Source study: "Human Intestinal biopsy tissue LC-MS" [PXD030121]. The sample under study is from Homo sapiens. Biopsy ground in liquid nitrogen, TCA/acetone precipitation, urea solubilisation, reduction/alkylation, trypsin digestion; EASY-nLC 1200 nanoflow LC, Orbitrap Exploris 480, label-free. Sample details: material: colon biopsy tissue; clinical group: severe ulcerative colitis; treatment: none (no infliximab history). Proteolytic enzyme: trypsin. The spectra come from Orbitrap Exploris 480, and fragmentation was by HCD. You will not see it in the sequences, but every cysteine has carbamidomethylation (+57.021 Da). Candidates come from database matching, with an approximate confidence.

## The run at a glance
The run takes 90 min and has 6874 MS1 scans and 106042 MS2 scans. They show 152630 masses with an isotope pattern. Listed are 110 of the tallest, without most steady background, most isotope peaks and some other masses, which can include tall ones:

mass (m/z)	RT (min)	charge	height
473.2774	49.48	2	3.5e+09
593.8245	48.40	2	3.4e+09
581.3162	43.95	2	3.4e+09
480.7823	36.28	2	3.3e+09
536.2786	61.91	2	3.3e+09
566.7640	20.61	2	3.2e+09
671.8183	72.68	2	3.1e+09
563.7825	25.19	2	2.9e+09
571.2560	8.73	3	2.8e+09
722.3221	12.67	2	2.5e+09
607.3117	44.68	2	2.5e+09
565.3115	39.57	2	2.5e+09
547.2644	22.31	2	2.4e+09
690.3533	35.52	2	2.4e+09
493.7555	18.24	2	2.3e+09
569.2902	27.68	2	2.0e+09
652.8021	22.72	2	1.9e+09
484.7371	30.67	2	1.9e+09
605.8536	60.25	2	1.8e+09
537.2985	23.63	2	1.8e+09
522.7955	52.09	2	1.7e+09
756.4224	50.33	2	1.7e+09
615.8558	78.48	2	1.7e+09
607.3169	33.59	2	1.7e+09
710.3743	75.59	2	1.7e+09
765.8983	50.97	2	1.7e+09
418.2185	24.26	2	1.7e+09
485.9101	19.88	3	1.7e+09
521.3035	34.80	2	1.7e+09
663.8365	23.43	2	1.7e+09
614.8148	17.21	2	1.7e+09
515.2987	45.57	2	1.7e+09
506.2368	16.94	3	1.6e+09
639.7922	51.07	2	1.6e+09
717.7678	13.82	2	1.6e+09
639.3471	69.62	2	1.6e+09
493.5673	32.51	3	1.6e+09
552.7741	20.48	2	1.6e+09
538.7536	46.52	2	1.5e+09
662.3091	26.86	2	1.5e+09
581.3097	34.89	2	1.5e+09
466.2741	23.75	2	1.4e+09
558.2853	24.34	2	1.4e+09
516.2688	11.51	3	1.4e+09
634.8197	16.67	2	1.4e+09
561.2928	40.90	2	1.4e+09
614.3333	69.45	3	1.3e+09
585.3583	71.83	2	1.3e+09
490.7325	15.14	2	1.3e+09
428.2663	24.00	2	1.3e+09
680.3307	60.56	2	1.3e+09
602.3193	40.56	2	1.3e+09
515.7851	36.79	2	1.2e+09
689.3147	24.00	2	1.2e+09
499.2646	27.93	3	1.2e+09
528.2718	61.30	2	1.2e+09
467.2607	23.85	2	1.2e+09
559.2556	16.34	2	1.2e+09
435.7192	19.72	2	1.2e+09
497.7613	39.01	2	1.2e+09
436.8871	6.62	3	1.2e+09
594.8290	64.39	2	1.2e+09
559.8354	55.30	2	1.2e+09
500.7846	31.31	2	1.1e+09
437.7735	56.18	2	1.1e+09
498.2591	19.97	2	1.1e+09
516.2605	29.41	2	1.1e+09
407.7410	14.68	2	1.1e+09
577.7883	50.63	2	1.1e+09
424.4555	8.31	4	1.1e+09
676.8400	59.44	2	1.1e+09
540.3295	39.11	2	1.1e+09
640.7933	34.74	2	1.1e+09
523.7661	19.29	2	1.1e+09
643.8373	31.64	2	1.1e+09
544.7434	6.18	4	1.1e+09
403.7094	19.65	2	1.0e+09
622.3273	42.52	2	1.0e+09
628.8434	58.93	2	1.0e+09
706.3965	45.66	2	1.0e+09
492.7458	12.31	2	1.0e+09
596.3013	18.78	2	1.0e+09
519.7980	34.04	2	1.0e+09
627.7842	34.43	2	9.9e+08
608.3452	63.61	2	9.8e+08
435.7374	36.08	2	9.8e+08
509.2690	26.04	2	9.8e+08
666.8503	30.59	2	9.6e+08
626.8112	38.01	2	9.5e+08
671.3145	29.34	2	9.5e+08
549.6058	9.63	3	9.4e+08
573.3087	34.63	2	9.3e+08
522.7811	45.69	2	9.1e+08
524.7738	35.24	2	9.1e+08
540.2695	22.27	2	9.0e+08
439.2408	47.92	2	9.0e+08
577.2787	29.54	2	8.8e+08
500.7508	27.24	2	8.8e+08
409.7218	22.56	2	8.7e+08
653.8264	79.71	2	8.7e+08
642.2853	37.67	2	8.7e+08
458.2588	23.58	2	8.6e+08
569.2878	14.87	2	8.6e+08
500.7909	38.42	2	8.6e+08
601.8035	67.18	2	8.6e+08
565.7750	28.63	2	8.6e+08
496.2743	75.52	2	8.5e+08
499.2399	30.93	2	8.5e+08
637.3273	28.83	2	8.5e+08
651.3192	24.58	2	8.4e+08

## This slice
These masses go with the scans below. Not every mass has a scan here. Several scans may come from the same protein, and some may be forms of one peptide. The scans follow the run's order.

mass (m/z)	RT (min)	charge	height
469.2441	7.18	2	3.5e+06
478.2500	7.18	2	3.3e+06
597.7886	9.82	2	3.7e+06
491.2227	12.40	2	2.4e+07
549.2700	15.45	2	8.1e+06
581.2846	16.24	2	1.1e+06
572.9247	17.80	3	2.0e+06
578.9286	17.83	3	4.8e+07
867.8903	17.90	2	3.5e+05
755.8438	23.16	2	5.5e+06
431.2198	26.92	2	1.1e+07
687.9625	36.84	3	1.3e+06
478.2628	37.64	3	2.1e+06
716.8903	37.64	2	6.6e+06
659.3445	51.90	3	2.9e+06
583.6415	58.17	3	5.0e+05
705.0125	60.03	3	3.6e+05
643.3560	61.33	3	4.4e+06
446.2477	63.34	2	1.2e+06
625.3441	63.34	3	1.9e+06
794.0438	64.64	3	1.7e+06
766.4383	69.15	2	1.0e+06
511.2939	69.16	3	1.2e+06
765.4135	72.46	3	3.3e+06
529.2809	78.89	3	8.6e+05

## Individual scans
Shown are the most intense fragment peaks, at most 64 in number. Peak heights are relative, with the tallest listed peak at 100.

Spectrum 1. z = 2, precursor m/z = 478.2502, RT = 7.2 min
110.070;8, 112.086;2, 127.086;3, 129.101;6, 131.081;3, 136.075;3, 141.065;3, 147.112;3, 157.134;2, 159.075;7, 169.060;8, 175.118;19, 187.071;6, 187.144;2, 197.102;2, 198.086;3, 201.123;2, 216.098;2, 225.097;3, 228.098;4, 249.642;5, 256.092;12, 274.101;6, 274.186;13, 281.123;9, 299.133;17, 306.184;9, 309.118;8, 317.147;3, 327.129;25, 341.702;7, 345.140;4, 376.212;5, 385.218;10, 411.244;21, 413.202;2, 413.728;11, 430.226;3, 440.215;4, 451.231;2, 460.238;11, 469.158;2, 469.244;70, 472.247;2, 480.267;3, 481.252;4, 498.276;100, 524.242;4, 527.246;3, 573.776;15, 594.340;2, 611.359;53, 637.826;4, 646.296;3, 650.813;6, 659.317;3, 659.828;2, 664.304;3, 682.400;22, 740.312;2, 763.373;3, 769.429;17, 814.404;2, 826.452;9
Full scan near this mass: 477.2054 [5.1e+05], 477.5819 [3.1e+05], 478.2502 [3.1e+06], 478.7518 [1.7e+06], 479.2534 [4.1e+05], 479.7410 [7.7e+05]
Possible identities: {"EGSALSHVR": 0.99}
Assignments:
mz,ion
110.070,immonium H
112.086,immonium R-NH3
159.075,a2
169.060,b2-H2O
175.118,y1
187.071,b2
197.102,internal-SH-CO
198.086,internal-GSA-H2O
201.123,internal-LS
216.098,internal-GSA
225.097,internal-SH
249.642,y4^2
256.092,b3-H2O
274.101,b3
274.186,y2
306.184,y5^2
317.147,a4
327.129,b4-H2O
341.702,y6^2
345.140,b4
376.212,y7-H2O^2
385.218,y7^2
411.244,y3
413.728,y8^2
440.215,b5-H2O
469.244,precursor-H2O^2
480.267,y4-H2O
481.252,y4-NH3
498.276,y4
527.246,b6-H2O
594.340,y5-NH3
611.359,y5
664.304,b7-H2O
682.400,y6
763.373,b8-H2O
769.429,y7
826.452,y8

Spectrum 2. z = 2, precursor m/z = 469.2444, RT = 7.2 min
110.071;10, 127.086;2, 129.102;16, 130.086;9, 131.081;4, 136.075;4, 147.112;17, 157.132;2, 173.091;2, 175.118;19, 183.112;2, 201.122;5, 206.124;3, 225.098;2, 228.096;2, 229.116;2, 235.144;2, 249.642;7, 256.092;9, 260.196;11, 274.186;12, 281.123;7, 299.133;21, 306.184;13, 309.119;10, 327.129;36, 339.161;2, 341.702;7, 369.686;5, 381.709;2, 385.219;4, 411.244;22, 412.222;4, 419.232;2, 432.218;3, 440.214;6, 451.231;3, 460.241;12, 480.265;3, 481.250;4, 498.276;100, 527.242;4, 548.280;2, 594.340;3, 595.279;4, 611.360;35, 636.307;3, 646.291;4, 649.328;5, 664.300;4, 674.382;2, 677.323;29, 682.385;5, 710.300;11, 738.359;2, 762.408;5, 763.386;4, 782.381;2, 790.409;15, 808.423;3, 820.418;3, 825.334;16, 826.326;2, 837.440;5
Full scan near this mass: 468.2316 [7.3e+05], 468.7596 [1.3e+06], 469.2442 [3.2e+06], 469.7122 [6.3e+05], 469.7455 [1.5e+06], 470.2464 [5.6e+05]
Against scan 1, this peptide measures about 18.01 Da lighter. The peaks in common include scan 1's y2, y3, y4, y4^2, y5, y5^2, y6^2 and y7^2. Shifted by that mass: that scan's b3 to 256.092, b4 to 327.129.
Possible identities: {"(-18.01)-EGSALSHVR": 0.75, "anything else": 0.25}
Assignments:
mz,ion
110.071,immonium H
175.118,y1
183.112,internal-LS-H2O
201.122,internal-LS
225.098,internal-SH
228.096,a3
249.642,y4^2
256.092,b3
274.186,y2
299.133,a4
306.184,y5^2
309.119,b4-H2O
327.129,b4
341.702,y6^2
385.219,y7^2
411.244,y3
440.214,b5
460.241,precursor-H2O^2
480.265,y4-H2O
481.250,y4-NH3
498.276,y4
527.242,b6
611.360,y5
636.307,a7
646.291,b7-H2O
664.300,b7

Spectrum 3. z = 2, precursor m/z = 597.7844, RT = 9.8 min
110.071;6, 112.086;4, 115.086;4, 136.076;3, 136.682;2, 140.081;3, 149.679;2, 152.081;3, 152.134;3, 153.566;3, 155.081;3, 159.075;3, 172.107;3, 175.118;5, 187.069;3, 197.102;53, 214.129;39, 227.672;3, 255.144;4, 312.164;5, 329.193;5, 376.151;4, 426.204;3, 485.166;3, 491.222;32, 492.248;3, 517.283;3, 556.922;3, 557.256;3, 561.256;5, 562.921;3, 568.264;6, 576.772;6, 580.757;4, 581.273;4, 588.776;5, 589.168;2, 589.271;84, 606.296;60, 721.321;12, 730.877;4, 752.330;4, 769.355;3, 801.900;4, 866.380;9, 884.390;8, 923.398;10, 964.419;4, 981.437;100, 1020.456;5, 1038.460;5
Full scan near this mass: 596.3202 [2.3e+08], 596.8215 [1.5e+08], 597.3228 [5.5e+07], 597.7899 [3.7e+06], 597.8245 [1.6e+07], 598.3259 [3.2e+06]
Possible identities: {"GRPYDYNGPR": 0.99}
Assignments:
mz,ion
112.086,immonium R-NH3
136.076,immonium Y
155.081,internal-GP
175.118,y1
197.102,b2-NH3
214.129,b2
255.144,y2-NH3
312.164,y3-NH3
329.193,y3
376.151,internal-PYD
426.204,y4-NH3
491.222,y8^2
588.776,precursor-H2O^2
589.271,b5
606.296,y5
721.321,y6
752.330,b6
866.380,b7
884.390,y7
923.398,b8
964.419,y8-NH3
981.437,y8
1020.456,b9

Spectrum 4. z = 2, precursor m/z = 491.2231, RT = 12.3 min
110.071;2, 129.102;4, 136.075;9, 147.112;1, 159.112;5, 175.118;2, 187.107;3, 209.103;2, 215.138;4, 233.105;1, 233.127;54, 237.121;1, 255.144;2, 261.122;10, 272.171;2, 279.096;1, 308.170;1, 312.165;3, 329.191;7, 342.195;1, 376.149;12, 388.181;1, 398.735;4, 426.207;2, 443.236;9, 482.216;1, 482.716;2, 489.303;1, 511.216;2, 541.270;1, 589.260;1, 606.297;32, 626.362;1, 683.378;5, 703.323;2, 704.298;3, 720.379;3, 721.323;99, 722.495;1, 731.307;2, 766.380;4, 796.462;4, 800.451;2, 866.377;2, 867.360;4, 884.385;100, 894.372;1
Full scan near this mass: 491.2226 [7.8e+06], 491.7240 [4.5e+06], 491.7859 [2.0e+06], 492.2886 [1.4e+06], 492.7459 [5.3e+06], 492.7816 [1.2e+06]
Compared with scan 3, this peptide measures about 213.12 Da lighter. Recurring here: that scan's y1, y3, y5, y6 and y7. Shifted by that mass: scan 3's b5 to 376.149 (b3 here).
Possible identities: {"PYDYNGPR": 0.99}
Assignments:
mz,ion
136.075,immonium Y
175.118,y1
233.127,a2
255.144,y2-NH3
261.122,b2
272.171,y2
279.096,internal-YD
312.165,y3-NH3
329.191,y3
376.149,b3
426.207,y4-NH3
443.236,y4
482.216,precursor-H2O^2
606.297,y5
704.298,y6-NH3
721.323,y6
866.377,y7-H2O
867.360,y7-NH3
884.385,y7

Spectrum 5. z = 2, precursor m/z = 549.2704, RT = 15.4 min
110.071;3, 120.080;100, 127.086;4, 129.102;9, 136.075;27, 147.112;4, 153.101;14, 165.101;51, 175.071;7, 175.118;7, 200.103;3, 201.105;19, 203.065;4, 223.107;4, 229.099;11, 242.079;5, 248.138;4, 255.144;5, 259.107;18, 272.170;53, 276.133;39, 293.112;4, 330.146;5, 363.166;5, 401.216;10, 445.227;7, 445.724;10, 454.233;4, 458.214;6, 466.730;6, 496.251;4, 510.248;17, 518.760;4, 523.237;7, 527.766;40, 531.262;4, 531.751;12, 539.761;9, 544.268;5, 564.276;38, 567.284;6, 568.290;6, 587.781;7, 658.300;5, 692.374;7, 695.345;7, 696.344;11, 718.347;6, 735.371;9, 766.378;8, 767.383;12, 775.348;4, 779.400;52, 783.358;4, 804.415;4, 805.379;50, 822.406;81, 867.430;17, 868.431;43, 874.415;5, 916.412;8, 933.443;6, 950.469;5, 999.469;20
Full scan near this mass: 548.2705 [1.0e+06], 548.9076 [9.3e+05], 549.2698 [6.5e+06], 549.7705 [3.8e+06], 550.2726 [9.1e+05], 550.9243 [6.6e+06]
Possible identities: {"FQSK(+43.01)YEPR": 0.90}
Assignments:
mz,ion
120.080,immonium F
136.075,immonium Y
175.118,y1
248.138,a2
255.144,y2-NH3
259.107,b2-NH3
272.170,y2
276.133,b2
293.112,internal-YE
363.166,b3
401.216,y3
466.730,y7-H2O^2
564.276,y4
718.347,y5-NH3
735.371,y5
805.379,y6-NH3
822.406,y6
933.443,y7-NH3
950.469,y7

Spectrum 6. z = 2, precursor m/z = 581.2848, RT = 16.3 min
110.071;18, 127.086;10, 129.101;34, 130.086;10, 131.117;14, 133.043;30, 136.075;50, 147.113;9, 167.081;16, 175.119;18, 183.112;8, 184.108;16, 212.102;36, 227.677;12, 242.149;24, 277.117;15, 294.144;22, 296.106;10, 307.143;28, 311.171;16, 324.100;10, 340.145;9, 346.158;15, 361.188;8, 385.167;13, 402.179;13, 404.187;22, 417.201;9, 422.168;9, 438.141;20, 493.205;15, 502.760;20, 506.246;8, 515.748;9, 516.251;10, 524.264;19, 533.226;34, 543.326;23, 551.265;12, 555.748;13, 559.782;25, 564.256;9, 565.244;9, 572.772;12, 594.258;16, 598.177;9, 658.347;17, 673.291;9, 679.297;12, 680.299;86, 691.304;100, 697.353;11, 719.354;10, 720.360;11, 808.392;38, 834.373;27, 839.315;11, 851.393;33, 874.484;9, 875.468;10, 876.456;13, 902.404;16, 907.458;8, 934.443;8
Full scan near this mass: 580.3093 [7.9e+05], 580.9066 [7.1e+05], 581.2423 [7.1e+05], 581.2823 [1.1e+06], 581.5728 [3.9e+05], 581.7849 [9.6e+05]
Possible identities: {"NPVK(+43.01)FEGGDR": 0.90}
Assignments:
mz,ion
175.119,y1
184.108,a2
212.102,b2
294.144,b3-NH3
311.171,b3
404.187,y4
417.201,y7-H2O^2
515.748,y9-NH3^2
516.251,y9-NH3^2 iso1
524.264,y9^2
533.226,y5
572.772,precursor-NH3^2
680.299,y6
834.373,y7-NH3
851.393,y7

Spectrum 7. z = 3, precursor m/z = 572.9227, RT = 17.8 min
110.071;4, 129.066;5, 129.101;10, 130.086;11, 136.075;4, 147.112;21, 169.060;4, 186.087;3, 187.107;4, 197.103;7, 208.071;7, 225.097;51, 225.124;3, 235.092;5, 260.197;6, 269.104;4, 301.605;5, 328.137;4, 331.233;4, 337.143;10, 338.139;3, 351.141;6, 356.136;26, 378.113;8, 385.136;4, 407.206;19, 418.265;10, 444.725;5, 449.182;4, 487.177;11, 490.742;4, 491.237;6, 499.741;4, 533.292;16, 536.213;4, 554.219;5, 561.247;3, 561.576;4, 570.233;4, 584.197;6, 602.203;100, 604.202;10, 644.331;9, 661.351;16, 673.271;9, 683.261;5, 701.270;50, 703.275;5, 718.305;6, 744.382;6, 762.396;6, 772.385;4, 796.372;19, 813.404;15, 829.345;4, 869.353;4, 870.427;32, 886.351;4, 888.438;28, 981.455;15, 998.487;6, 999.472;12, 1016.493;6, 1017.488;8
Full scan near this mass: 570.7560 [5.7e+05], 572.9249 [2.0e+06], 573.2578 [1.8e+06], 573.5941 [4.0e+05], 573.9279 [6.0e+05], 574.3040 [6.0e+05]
Possible identities: {"SHMMDVQGS(-18.01)TQDSAIK": 0.60, "SHMMDVQGST(-18.01)QDSAIK": 0.30}
Assignments under the best match:
mz,ion
110.071,immonium H
129.101,y1-H2O
130.086,y1-NH3
147.112,y1
186.087,internal-QG
197.103,a2
225.097,b2
260.197,y2
269.104,internal-HM
301.605,b5^2
331.233,y3
351.141,b6^2
356.136,b3
378.113,internal-MMD
407.206,y8-H2O^2
418.265,y4
444.725,y9^2
487.177,b4
499.741,y10-H2O^2
533.292,y5
584.197,b5-H2O
602.203,b5
661.351,y6
683.261,b6-H2O
701.270,b6
744.382,y7-H2O
762.396,y7
813.404,y8-H2O
870.427,y9-H2O
886.351,b8
888.438,y9
998.487,y10-H2O
999.472,y10-NH3
1016.493,y10

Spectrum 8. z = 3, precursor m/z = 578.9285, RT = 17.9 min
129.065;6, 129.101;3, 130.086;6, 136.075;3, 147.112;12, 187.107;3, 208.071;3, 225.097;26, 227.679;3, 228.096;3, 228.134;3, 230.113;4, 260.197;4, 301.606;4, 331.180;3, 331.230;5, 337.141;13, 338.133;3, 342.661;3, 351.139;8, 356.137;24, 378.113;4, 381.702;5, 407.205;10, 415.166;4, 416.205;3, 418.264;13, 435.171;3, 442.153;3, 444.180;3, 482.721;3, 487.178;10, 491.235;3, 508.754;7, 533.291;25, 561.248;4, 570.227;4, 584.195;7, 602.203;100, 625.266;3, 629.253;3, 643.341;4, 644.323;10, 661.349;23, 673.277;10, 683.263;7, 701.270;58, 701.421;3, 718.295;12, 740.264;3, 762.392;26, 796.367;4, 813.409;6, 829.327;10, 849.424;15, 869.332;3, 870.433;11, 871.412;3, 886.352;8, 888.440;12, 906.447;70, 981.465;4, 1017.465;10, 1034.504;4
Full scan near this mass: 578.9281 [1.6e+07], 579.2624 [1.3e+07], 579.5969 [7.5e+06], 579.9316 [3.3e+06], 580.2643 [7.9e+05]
Possible identities: {"SHMMDVQGSTQDSAIK": 0.99}
Assignments:
mz,ion
129.101,y1-H2O
130.086,y1-NH3
147.112,y1
225.097,b2
228.134,internal-VQ
230.113,internal-TQ
260.197,y2
301.606,b5^2
331.180,y6^2
331.230,y3
351.139,b6^2
356.137,b3
378.113,internal-MMD
381.702,y7^2
415.166,b7^2
418.264,y4
435.171,b8-NH3^2
487.178,b4
508.754,y10-H2O^2
533.291,y5
584.195,b5-H2O
602.203,b5
643.341,y6-H2O
644.323,y6-NH3
661.349,y6
673.277,a6
683.263,b6-H2O
701.270,b6
762.392,y7
829.327,b7
849.424,y8
869.332,b8-NH3
886.352,b8
888.440,y9-H2O
906.447,y9
1034.504,y10

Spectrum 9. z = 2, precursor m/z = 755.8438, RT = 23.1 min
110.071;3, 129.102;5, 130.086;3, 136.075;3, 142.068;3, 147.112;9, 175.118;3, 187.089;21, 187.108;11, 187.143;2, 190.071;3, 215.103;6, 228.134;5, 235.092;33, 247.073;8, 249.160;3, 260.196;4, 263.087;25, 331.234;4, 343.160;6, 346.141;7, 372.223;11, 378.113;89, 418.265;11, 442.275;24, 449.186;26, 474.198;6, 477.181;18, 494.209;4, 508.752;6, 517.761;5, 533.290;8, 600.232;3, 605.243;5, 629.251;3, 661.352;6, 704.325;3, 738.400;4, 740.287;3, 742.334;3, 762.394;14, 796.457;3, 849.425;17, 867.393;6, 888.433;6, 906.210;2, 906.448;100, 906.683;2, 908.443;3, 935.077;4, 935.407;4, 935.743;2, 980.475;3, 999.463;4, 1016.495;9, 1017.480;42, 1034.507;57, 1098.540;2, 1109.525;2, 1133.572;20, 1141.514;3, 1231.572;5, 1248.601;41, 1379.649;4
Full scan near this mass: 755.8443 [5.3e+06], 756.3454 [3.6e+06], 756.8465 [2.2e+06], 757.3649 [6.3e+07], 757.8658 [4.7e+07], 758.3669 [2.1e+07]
Relative to scan 8, this peptide measures about 224.09 Da lighter. Shared peaks include scan 8's y3, y4, y5, y6, y7, y8, y9 and y10. Shifted by that mass: that scan's b4 to 263.087 (b2 here), b5 to 378.113 (b3 here), b6 to 477.181 (b4 here), b7 to 605.243 (b5 here).
Possible identities: {"MMDVQGSTQDSAIK": 0.99}
Assignments:
mz,ion
129.102,y1-H2O
130.086,y1-NH3
147.112,y1
187.108,internal-DV-CO
215.103,internal-DV
228.134,internal-VQ
235.092,a2
247.073,internal-MD
260.196,y2
263.087,b2
331.234,y3
343.160,internal-DVQ
346.141,internal-MDV
378.113,b3
418.265,y4
449.186,a4
474.198,internal-MDVQ
477.181,b4
508.752,y10-H2O^2
517.761,y10^2
533.290,y5
605.243,b5
661.352,y6
762.394,y7
849.425,y8
888.433,y9-H2O
906.448,y9
1016.495,y10-H2O
1017.480,y10-NH3
1034.507,y10
1133.572,y11
1231.572,y12-NH3
1248.601,y12
1379.649,y13

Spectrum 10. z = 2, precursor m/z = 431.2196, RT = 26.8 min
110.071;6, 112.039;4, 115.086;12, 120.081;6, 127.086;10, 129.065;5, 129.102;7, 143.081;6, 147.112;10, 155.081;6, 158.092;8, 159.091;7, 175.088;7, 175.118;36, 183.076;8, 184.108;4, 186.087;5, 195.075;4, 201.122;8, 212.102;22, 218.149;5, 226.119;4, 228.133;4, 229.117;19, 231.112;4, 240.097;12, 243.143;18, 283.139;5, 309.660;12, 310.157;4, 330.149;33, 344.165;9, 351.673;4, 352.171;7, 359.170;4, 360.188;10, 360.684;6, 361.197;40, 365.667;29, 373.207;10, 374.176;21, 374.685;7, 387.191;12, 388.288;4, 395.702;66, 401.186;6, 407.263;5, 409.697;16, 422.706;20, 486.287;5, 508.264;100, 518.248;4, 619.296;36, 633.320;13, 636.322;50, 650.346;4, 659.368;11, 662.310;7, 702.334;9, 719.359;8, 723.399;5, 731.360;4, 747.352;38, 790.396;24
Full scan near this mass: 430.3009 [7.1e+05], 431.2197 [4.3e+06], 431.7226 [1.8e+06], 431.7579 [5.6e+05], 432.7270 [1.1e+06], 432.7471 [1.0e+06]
Possible identities: {"AAT(-18.01)QFWR": 0.90}
Assignments:
mz,ion
115.086,a2
120.081,immonium F
127.086,internal-AT(-18.01)-CO
143.081,b2
155.081,internal-AT(-18.01)
158.092,y1-NH3
159.091,immonium W
175.118,y1
184.108,internal-T(-18.01)Q-CO
212.102,internal-T(-18.01)Q
226.119,b3
283.139,internal-AT(-18.01)Q
351.673,y5-NH3^2
359.170,internal-T(-18.01)QF
361.197,y2
387.191,y6-NH3^2
395.702,y6^2
422.706,precursor-NH3^2
508.264,y3
619.296,y4-NH3
636.322,y4
702.334,y5-NH3
719.359,y5
790.396,y6

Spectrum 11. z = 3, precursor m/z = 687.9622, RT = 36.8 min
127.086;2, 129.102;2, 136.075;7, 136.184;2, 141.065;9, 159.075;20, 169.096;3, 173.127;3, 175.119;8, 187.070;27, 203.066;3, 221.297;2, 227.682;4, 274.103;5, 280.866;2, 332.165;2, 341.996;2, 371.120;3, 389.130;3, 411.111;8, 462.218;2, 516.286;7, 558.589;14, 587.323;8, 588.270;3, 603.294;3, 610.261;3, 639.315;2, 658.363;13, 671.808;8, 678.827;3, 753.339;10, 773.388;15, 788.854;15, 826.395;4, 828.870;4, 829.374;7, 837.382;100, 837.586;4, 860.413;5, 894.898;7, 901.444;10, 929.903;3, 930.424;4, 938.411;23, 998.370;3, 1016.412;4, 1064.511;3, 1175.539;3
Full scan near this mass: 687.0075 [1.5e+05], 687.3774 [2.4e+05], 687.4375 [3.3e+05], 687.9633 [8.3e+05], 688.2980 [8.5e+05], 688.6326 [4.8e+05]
Possible identities: no confident match

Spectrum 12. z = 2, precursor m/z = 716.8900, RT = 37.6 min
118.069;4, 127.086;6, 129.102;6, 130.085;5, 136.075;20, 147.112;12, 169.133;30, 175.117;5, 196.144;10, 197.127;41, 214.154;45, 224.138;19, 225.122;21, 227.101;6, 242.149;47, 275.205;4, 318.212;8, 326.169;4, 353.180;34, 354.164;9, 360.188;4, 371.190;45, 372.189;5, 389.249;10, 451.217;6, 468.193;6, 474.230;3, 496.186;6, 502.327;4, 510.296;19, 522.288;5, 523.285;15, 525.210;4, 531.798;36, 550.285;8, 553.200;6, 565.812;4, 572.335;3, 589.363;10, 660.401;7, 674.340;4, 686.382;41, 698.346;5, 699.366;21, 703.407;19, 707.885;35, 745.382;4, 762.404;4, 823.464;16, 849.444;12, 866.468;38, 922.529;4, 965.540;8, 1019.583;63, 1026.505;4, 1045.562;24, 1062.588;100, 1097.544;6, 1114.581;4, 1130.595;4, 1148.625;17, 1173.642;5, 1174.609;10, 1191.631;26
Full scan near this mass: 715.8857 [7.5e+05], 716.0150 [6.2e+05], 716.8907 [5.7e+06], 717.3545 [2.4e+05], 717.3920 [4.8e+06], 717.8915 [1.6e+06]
Possible identities: {"QLEPVYNSLAK(+43.01)K": 0.90}
Assignments:
mz,ion
129.102,y1-H2O
130.085,y1-NH3
136.075,immonium Y
147.112,y1
169.133,internal-PV-CO
197.127,internal-PV
214.154,a2
224.138,b2-H2O
225.122,b2-NH3
227.101,internal-EP
242.149,b2
318.212,y2
326.169,internal-EPV
353.180,b3-H2O
354.164,b3-NH3
360.188,internal-PVY
371.190,b3
389.249,y3
451.217,b4-NH3
474.230,internal-PVYN
502.327,y4
523.285,y9-NH3^2
531.798,y9^2
550.285,b5-NH3
572.335,y5-NH3
589.363,y5
686.382,y6-NH3
703.407,y6
707.885,precursor-H2O^2
849.444,y7-NH3
866.468,y7
965.540,y8
1045.562,y9-NH3
1062.588,y9
1174.609,y10-NH3
1191.631,y10

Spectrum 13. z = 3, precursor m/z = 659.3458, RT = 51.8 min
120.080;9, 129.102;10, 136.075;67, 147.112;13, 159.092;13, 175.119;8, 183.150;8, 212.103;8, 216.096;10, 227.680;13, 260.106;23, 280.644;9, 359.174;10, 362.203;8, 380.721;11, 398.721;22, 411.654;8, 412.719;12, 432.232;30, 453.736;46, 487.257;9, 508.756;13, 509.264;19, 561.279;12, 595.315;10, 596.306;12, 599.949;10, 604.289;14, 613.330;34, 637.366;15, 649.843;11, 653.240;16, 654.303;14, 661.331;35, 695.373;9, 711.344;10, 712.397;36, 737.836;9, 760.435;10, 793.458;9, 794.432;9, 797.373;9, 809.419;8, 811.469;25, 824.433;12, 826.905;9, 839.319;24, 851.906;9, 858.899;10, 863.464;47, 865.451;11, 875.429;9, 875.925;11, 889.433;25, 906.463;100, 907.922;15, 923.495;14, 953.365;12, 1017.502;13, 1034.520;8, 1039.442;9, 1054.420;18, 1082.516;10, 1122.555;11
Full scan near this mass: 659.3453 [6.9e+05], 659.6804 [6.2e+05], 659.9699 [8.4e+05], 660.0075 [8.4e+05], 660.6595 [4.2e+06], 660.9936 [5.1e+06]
Possible identities: {"VSQGQLVVMQPEK(+43.01)FQSK": 0.90}
Assignments:
mz,ion
120.080,immonium F
129.102,y1-H2O
147.112,y1
359.174,internal-VMQ
362.203,y3
453.736,y7^2
508.756,y8-H2O^2
509.264,y4
595.315,b6-H2O
596.306,b6-NH3
613.330,b6
695.373,b7-NH3
712.397,b7
793.458,b8-H2O
794.432,b8-NH3
809.419,y6
811.469,b8
889.433,y7-NH3
906.463,y7
1017.502,y8-NH3
1034.520,y8

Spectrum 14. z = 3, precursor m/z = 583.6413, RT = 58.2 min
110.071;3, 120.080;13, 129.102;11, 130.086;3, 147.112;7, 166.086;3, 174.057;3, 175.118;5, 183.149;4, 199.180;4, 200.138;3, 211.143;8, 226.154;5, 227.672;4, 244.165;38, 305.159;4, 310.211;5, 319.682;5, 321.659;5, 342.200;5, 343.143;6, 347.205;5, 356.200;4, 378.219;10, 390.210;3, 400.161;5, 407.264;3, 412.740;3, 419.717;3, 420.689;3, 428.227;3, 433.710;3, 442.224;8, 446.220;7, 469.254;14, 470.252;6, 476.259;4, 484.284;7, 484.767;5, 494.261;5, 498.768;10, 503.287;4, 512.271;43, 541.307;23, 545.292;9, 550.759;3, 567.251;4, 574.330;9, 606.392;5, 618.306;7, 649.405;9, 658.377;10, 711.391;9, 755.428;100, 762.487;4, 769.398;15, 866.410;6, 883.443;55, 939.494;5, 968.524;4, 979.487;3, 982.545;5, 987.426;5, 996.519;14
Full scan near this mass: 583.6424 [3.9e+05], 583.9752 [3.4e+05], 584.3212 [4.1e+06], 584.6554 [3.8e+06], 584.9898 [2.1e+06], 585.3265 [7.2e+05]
Possible identities: {"FHHTFSTEIAK(+43.01)FLK": 0.35, "anything else": 0.65}
Assignments:
mz,ion
110.071,immonium H
120.080,immonium F
129.102,y1-H2O
130.086,y1-NH3
147.112,y1
407.264,y3
420.689,b7-H2O^2
550.759,b9^2
649.405,y5
762.487,y6
987.426,b8

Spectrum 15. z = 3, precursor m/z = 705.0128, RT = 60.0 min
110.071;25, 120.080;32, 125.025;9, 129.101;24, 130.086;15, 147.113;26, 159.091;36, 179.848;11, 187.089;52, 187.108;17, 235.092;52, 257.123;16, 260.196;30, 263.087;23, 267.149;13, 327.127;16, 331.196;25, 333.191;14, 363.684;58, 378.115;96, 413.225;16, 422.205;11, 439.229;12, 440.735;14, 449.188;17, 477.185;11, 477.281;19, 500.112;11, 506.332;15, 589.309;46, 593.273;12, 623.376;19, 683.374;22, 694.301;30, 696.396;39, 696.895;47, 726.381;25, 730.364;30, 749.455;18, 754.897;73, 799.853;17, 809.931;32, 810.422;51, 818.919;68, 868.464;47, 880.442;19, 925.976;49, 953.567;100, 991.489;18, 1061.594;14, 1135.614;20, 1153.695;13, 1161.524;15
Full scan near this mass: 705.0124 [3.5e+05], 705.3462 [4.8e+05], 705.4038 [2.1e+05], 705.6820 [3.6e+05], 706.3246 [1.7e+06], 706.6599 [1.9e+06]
Against scan 9, this peptide measures about 602.34 Da heavier. Recurring here: that scan's b2, b3, b4, y1 and y2. Shifted by that mass, divided by the ion's charge: scan 9's y5 to 1135.614 (y10 here), y10^2 to 818.919 (y15^2 here).
Possible identities: {"MMDVQGSTQDSAIKDFVLK": 0.99}
Assignments:
mz,ion
120.080,immonium F
129.101,y1-H2O
130.086,y1-NH3
147.113,y1
235.092,a2
260.196,y2
263.087,b2
378.115,b3
449.188,a4
477.185,b4
506.332,y4
726.381,y13^2
749.455,y6
754.897,y14^2
809.931,y15-H2O^2
810.422,y15-NH3^2
818.919,y15^2
868.464,y16^2
925.976,y17^2
991.489,y18^2
1135.614,y10

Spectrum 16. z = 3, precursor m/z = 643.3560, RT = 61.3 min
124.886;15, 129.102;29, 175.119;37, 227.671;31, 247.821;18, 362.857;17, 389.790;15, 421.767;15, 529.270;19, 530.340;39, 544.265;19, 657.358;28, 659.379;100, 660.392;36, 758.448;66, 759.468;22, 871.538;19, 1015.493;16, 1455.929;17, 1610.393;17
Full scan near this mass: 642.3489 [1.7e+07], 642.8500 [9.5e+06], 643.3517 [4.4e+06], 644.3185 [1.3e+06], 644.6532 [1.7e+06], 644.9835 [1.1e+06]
Possible identities: {"QNLTSANITNIVEQVKR": 0.90}
Assignments:
mz,ion
175.119,y1
530.340,y4
544.265,b5
659.379,y5
758.448,y6
871.538,y7

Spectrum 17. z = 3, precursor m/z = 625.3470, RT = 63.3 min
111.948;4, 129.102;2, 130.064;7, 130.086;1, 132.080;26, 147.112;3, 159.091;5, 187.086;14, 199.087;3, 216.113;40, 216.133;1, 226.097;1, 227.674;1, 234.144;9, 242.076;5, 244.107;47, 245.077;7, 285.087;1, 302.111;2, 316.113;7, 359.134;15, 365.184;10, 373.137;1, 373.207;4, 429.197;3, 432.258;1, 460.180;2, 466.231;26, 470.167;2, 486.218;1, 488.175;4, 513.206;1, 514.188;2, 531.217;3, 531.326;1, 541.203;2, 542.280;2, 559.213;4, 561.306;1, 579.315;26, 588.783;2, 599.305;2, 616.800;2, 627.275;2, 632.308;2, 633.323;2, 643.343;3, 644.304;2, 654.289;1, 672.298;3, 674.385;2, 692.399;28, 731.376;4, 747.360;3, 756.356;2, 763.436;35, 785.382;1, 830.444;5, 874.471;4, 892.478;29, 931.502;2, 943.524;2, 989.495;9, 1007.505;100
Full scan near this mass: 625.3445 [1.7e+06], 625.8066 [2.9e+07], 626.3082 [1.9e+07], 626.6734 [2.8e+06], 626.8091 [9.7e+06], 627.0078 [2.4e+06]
Possible identities: {"(+43.01)-FLKVSQGQLVVMQPEK": 0.30, "FLK(+43.01)VSQGQLVVMQPEK": 0.10, "anything else": 0.60}
Assignments under the best match:
mz,ion
129.102,y1-H2O
130.086,y1-NH3
147.112,y1
373.207,y3
432.258,b3
531.326,b4
632.308,y5
731.376,y6
830.444,y7
931.502,b8
943.524,y8

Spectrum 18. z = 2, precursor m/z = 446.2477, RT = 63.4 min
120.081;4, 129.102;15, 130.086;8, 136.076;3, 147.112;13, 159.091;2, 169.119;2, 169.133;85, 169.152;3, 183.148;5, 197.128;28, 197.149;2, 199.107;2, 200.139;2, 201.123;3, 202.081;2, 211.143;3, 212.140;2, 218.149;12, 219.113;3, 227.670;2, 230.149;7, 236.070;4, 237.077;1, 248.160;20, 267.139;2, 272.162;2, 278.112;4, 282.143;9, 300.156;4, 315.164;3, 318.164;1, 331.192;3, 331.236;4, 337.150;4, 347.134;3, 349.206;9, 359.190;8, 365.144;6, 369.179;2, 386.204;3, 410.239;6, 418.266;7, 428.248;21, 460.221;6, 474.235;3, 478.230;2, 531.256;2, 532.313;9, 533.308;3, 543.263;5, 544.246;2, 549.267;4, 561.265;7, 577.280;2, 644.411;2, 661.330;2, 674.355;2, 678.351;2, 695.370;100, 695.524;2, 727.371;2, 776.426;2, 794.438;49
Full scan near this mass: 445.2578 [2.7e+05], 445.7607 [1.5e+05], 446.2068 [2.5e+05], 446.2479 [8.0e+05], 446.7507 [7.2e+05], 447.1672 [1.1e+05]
Possible identities: {"PVYNSLAK": 0.99}
Assignments:
mz,ion
129.102,y1-H2O
130.086,y1-NH3
136.076,immonium Y
147.112,y1
169.133,a2
197.128,b2
200.139,y2-H2O
201.123,y2-NH3
202.081,internal-NS
218.149,y2
272.162,internal-SLA
278.112,internal-YN
315.164,internal-NSL
331.236,y3
347.134,internal-YNS-H2O
365.144,internal-YNS
386.204,internal-NSLA
418.266,y4
474.235,b4
478.230,internal-YNSL
532.313,y5
544.246,b5-NH3
561.265,b5
674.355,b6
678.351,y6-NH3
695.370,y6
727.371,b7-H2O
776.426,y7-H2O
794.438,y7

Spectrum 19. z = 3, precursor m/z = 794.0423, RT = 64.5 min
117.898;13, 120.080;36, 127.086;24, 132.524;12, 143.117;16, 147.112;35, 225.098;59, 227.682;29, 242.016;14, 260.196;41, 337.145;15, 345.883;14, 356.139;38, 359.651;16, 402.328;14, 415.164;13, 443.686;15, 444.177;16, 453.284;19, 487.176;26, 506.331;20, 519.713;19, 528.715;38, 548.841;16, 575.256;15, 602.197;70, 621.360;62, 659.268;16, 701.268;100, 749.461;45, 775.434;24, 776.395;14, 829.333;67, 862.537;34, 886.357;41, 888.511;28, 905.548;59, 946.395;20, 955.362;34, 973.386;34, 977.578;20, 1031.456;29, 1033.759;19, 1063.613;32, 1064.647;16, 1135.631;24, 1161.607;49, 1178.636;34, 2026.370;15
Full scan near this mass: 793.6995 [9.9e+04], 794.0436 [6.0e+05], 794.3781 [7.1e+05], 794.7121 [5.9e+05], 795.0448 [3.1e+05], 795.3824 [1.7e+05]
Against scan 15, the neutral mass is about 267.09 Da heavier. Shared peaks include that scan's y1, y2 and y4.
Possible identities: {"SHMMDVQGSTQDSAIK(+43.01)DFVLK": 0.85, "anything else": 0.15}
Assignments:
mz,ion
120.080,immonium F
147.112,y1
225.098,b2
260.196,y2
356.139,b3
415.164,b7^2
443.686,b8^2
453.284,y7^2
487.176,b4
506.331,y4
528.715,b10-H2O^2
602.197,b5
621.360,y5
659.268,b12^2
701.268,b6
775.434,y6-NH3
776.395,y14^2
829.333,b7
886.357,b8
888.511,y7-NH3
905.548,y7
955.362,b9-H2O
973.386,b9
1063.613,y9
1161.607,y10-NH3
1178.636,y10

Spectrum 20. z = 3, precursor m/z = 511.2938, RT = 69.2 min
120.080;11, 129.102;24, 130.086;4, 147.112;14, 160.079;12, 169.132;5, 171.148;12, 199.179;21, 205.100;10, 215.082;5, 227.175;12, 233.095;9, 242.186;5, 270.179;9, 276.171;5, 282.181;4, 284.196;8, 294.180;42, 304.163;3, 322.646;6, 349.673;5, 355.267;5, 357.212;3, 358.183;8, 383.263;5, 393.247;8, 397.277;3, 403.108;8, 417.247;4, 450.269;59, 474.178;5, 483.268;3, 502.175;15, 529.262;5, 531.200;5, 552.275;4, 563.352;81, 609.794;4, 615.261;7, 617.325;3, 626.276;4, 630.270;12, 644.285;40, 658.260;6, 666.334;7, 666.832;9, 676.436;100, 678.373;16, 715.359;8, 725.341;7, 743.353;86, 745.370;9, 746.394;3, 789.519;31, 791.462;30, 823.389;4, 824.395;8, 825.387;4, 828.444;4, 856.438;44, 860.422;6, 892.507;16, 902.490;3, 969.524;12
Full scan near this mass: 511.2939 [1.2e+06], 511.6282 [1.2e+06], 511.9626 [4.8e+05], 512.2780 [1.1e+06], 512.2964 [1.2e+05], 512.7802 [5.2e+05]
Possible identities: {"LKDGDDVIIIGVFK": 0.99}
Assignments:
mz,ion
120.080,immonium F
129.102,y1-H2O
130.086,y1-NH3
147.112,y1
199.179,internal-II-CO
227.175,internal-II
242.186,b2
270.179,internal-IGV
276.171,y2-H2O
282.181,y5^2
284.196,internal-IIG
294.180,y2
304.163,internal-GVF
322.646,b6^2
357.212,b3
383.263,internal-IIGV
393.247,y3
397.277,internal-IIIG
403.108,internal-DGDD
417.247,internal-IGVF
450.269,y4
529.262,b5
563.352,y5
626.276,b6-H2O
644.285,b6
676.436,y6
715.359,a7
725.341,b7-H2O
743.353,b7
789.519,y7
828.444,a8
856.438,b8
969.524,b9

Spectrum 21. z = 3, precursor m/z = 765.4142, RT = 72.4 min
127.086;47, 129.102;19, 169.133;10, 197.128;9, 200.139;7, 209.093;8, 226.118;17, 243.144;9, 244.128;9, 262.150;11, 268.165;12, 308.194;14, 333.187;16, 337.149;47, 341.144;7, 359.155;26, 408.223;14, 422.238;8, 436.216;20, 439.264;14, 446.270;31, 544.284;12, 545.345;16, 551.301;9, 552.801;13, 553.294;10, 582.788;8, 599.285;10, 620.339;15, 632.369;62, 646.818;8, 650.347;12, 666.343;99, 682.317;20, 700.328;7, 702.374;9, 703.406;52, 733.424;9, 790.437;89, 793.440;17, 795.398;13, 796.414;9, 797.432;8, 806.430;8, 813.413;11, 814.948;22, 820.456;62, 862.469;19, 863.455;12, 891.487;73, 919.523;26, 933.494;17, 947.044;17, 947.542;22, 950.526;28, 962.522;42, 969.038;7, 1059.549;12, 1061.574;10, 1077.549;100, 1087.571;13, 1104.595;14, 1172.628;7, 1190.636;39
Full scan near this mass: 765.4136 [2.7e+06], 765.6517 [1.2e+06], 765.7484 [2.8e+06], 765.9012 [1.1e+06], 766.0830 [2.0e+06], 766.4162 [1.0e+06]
Possible identities: {"DKDPPIPVAK(+43.01)IDATSASVLASR": 0.90}
Assignments:
mz,ion
169.133,internal-PV-CO
197.128,internal-PV
226.118,b2-H2O
243.144,internal-AK(+43.01)
244.128,b2
262.150,y2
268.165,internal-PVA
308.194,internal-PPI
333.187,y3
341.144,b3-H2O
359.155,b3
439.264,internal-PVAK(+43.01)
446.270,y4
552.801,b10^2
632.369,y6
666.343,b6
702.374,b13^2
703.406,y7
790.437,y8
796.414,b15^2
806.430,y16-NH3^2
814.948,y16^2
862.469,b8
891.487,y9
933.494,b9
962.522,y10
1077.549,y11
1087.571,b10-NH3
1104.595,b10
1172.628,y12-H2O
1190.636,y12

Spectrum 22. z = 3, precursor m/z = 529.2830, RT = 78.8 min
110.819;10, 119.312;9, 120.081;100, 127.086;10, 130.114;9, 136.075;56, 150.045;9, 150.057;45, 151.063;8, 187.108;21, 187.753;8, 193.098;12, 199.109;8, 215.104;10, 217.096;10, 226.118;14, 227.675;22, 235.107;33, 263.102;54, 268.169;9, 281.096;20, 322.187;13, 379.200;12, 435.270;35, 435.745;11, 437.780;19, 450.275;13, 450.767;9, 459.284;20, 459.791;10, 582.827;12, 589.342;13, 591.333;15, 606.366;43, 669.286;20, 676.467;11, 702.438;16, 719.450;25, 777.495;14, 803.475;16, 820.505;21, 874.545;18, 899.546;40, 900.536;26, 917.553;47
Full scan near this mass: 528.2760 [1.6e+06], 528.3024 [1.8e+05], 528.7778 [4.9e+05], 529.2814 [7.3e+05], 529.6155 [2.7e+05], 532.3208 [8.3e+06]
Possible identities: {"FDVSGYPTLK(+43.01)IFR": 0.90}
Assignments:
mz,ion
120.081,immonium F
136.075,immonium Y
187.108,internal-VS
199.109,internal-PT
215.104,internal-DV
235.107,a2
263.102,b2
322.187,y2
435.270,y3
450.275,y7-H2O^2
450.767,y7-NH3^2
459.284,y7^2
589.342,y4-NH3
606.366,y4
669.286,b6
719.450,y5
803.475,y6-NH3
820.505,y6
899.546,y7-H2O
900.536,y7-NH3
917.553,y7

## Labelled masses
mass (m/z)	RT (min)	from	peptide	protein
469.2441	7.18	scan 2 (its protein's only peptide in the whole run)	(-18.01)-EGSALSHVR (uncertain)	LSM12, if the peptide is right (rests on one peptide)
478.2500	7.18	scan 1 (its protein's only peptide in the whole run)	EGSALSHVR	LSM12 (rests on one peptide)
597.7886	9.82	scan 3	GRPYDYNGPR	PDIA4
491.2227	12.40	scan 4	PYDYNGPR	PDIA4
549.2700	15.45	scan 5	FQSK(+43.01)YEPR	PDIA4
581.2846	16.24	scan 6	NPVK(+43.01)FEGGDR	PDIA4
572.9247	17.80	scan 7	SHMMDVQGS(-18.01)TQDSAIK (site uncertain)	PDIA4
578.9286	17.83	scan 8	SHMMDVQGSTQDSAIK	PDIA4
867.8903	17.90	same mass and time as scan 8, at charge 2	SHMMDVQGSTQDSAIK	PDIA4
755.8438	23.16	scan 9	MMDVQGSTQDSAIK	PDIA4
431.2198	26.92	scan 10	AAT(-18.01)QFWR	PDIA4
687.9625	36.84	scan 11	unlabelled	-
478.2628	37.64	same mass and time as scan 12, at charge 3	QLEPVYNSLAK(+43.01)K	PDIA4
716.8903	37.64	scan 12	QLEPVYNSLAK(+43.01)K	PDIA4
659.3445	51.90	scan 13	VSQGQLVVMQPEK(+43.01)FQSK	PDIA4
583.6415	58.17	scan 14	FHHTFSTEIAK(+43.01)FLK (only a guess)	PDIA4, if the peptide is right
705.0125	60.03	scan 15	MMDVQGSTQDSAIKDFVLK	PDIA4
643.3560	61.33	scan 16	QNLTSANITNIVEQVKR	ADGRG6
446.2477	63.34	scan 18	PVYNSLAK	PDIA4
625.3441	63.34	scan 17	(+43.01)-FLKVSQGQLVVMQPEK (only a guess)	PDIA4, if the peptide is right
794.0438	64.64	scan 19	SHMMDVQGSTQDSAIK(+43.01)DFVLK	PDIA4
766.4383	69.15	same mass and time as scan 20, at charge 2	LKDGDDVIIIGVFK	PDIA4
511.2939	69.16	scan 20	LKDGDDVIIIGVFK	PDIA4
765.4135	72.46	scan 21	DKDPPIPVAK(+43.01)IDATSASVLASR	PDIA4
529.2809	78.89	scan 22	FDVSGYPTLK(+43.01)IFR	PDIA4

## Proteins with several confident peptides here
- Scans 3, 4, 5, 6, 7, 8, 9, 10, 12, 13, 15, 18, 19, 20, 21 and 22: 15 peptides of Protein disulfide-isomerase A4 (PDIA4, P13667). These scans cover residues 110-131, 247-259, 261-270, 300-313, 350-391, 429-435, 560-571 and 613-622 of its 645 residues. Scans 14 and 17 may belong here too.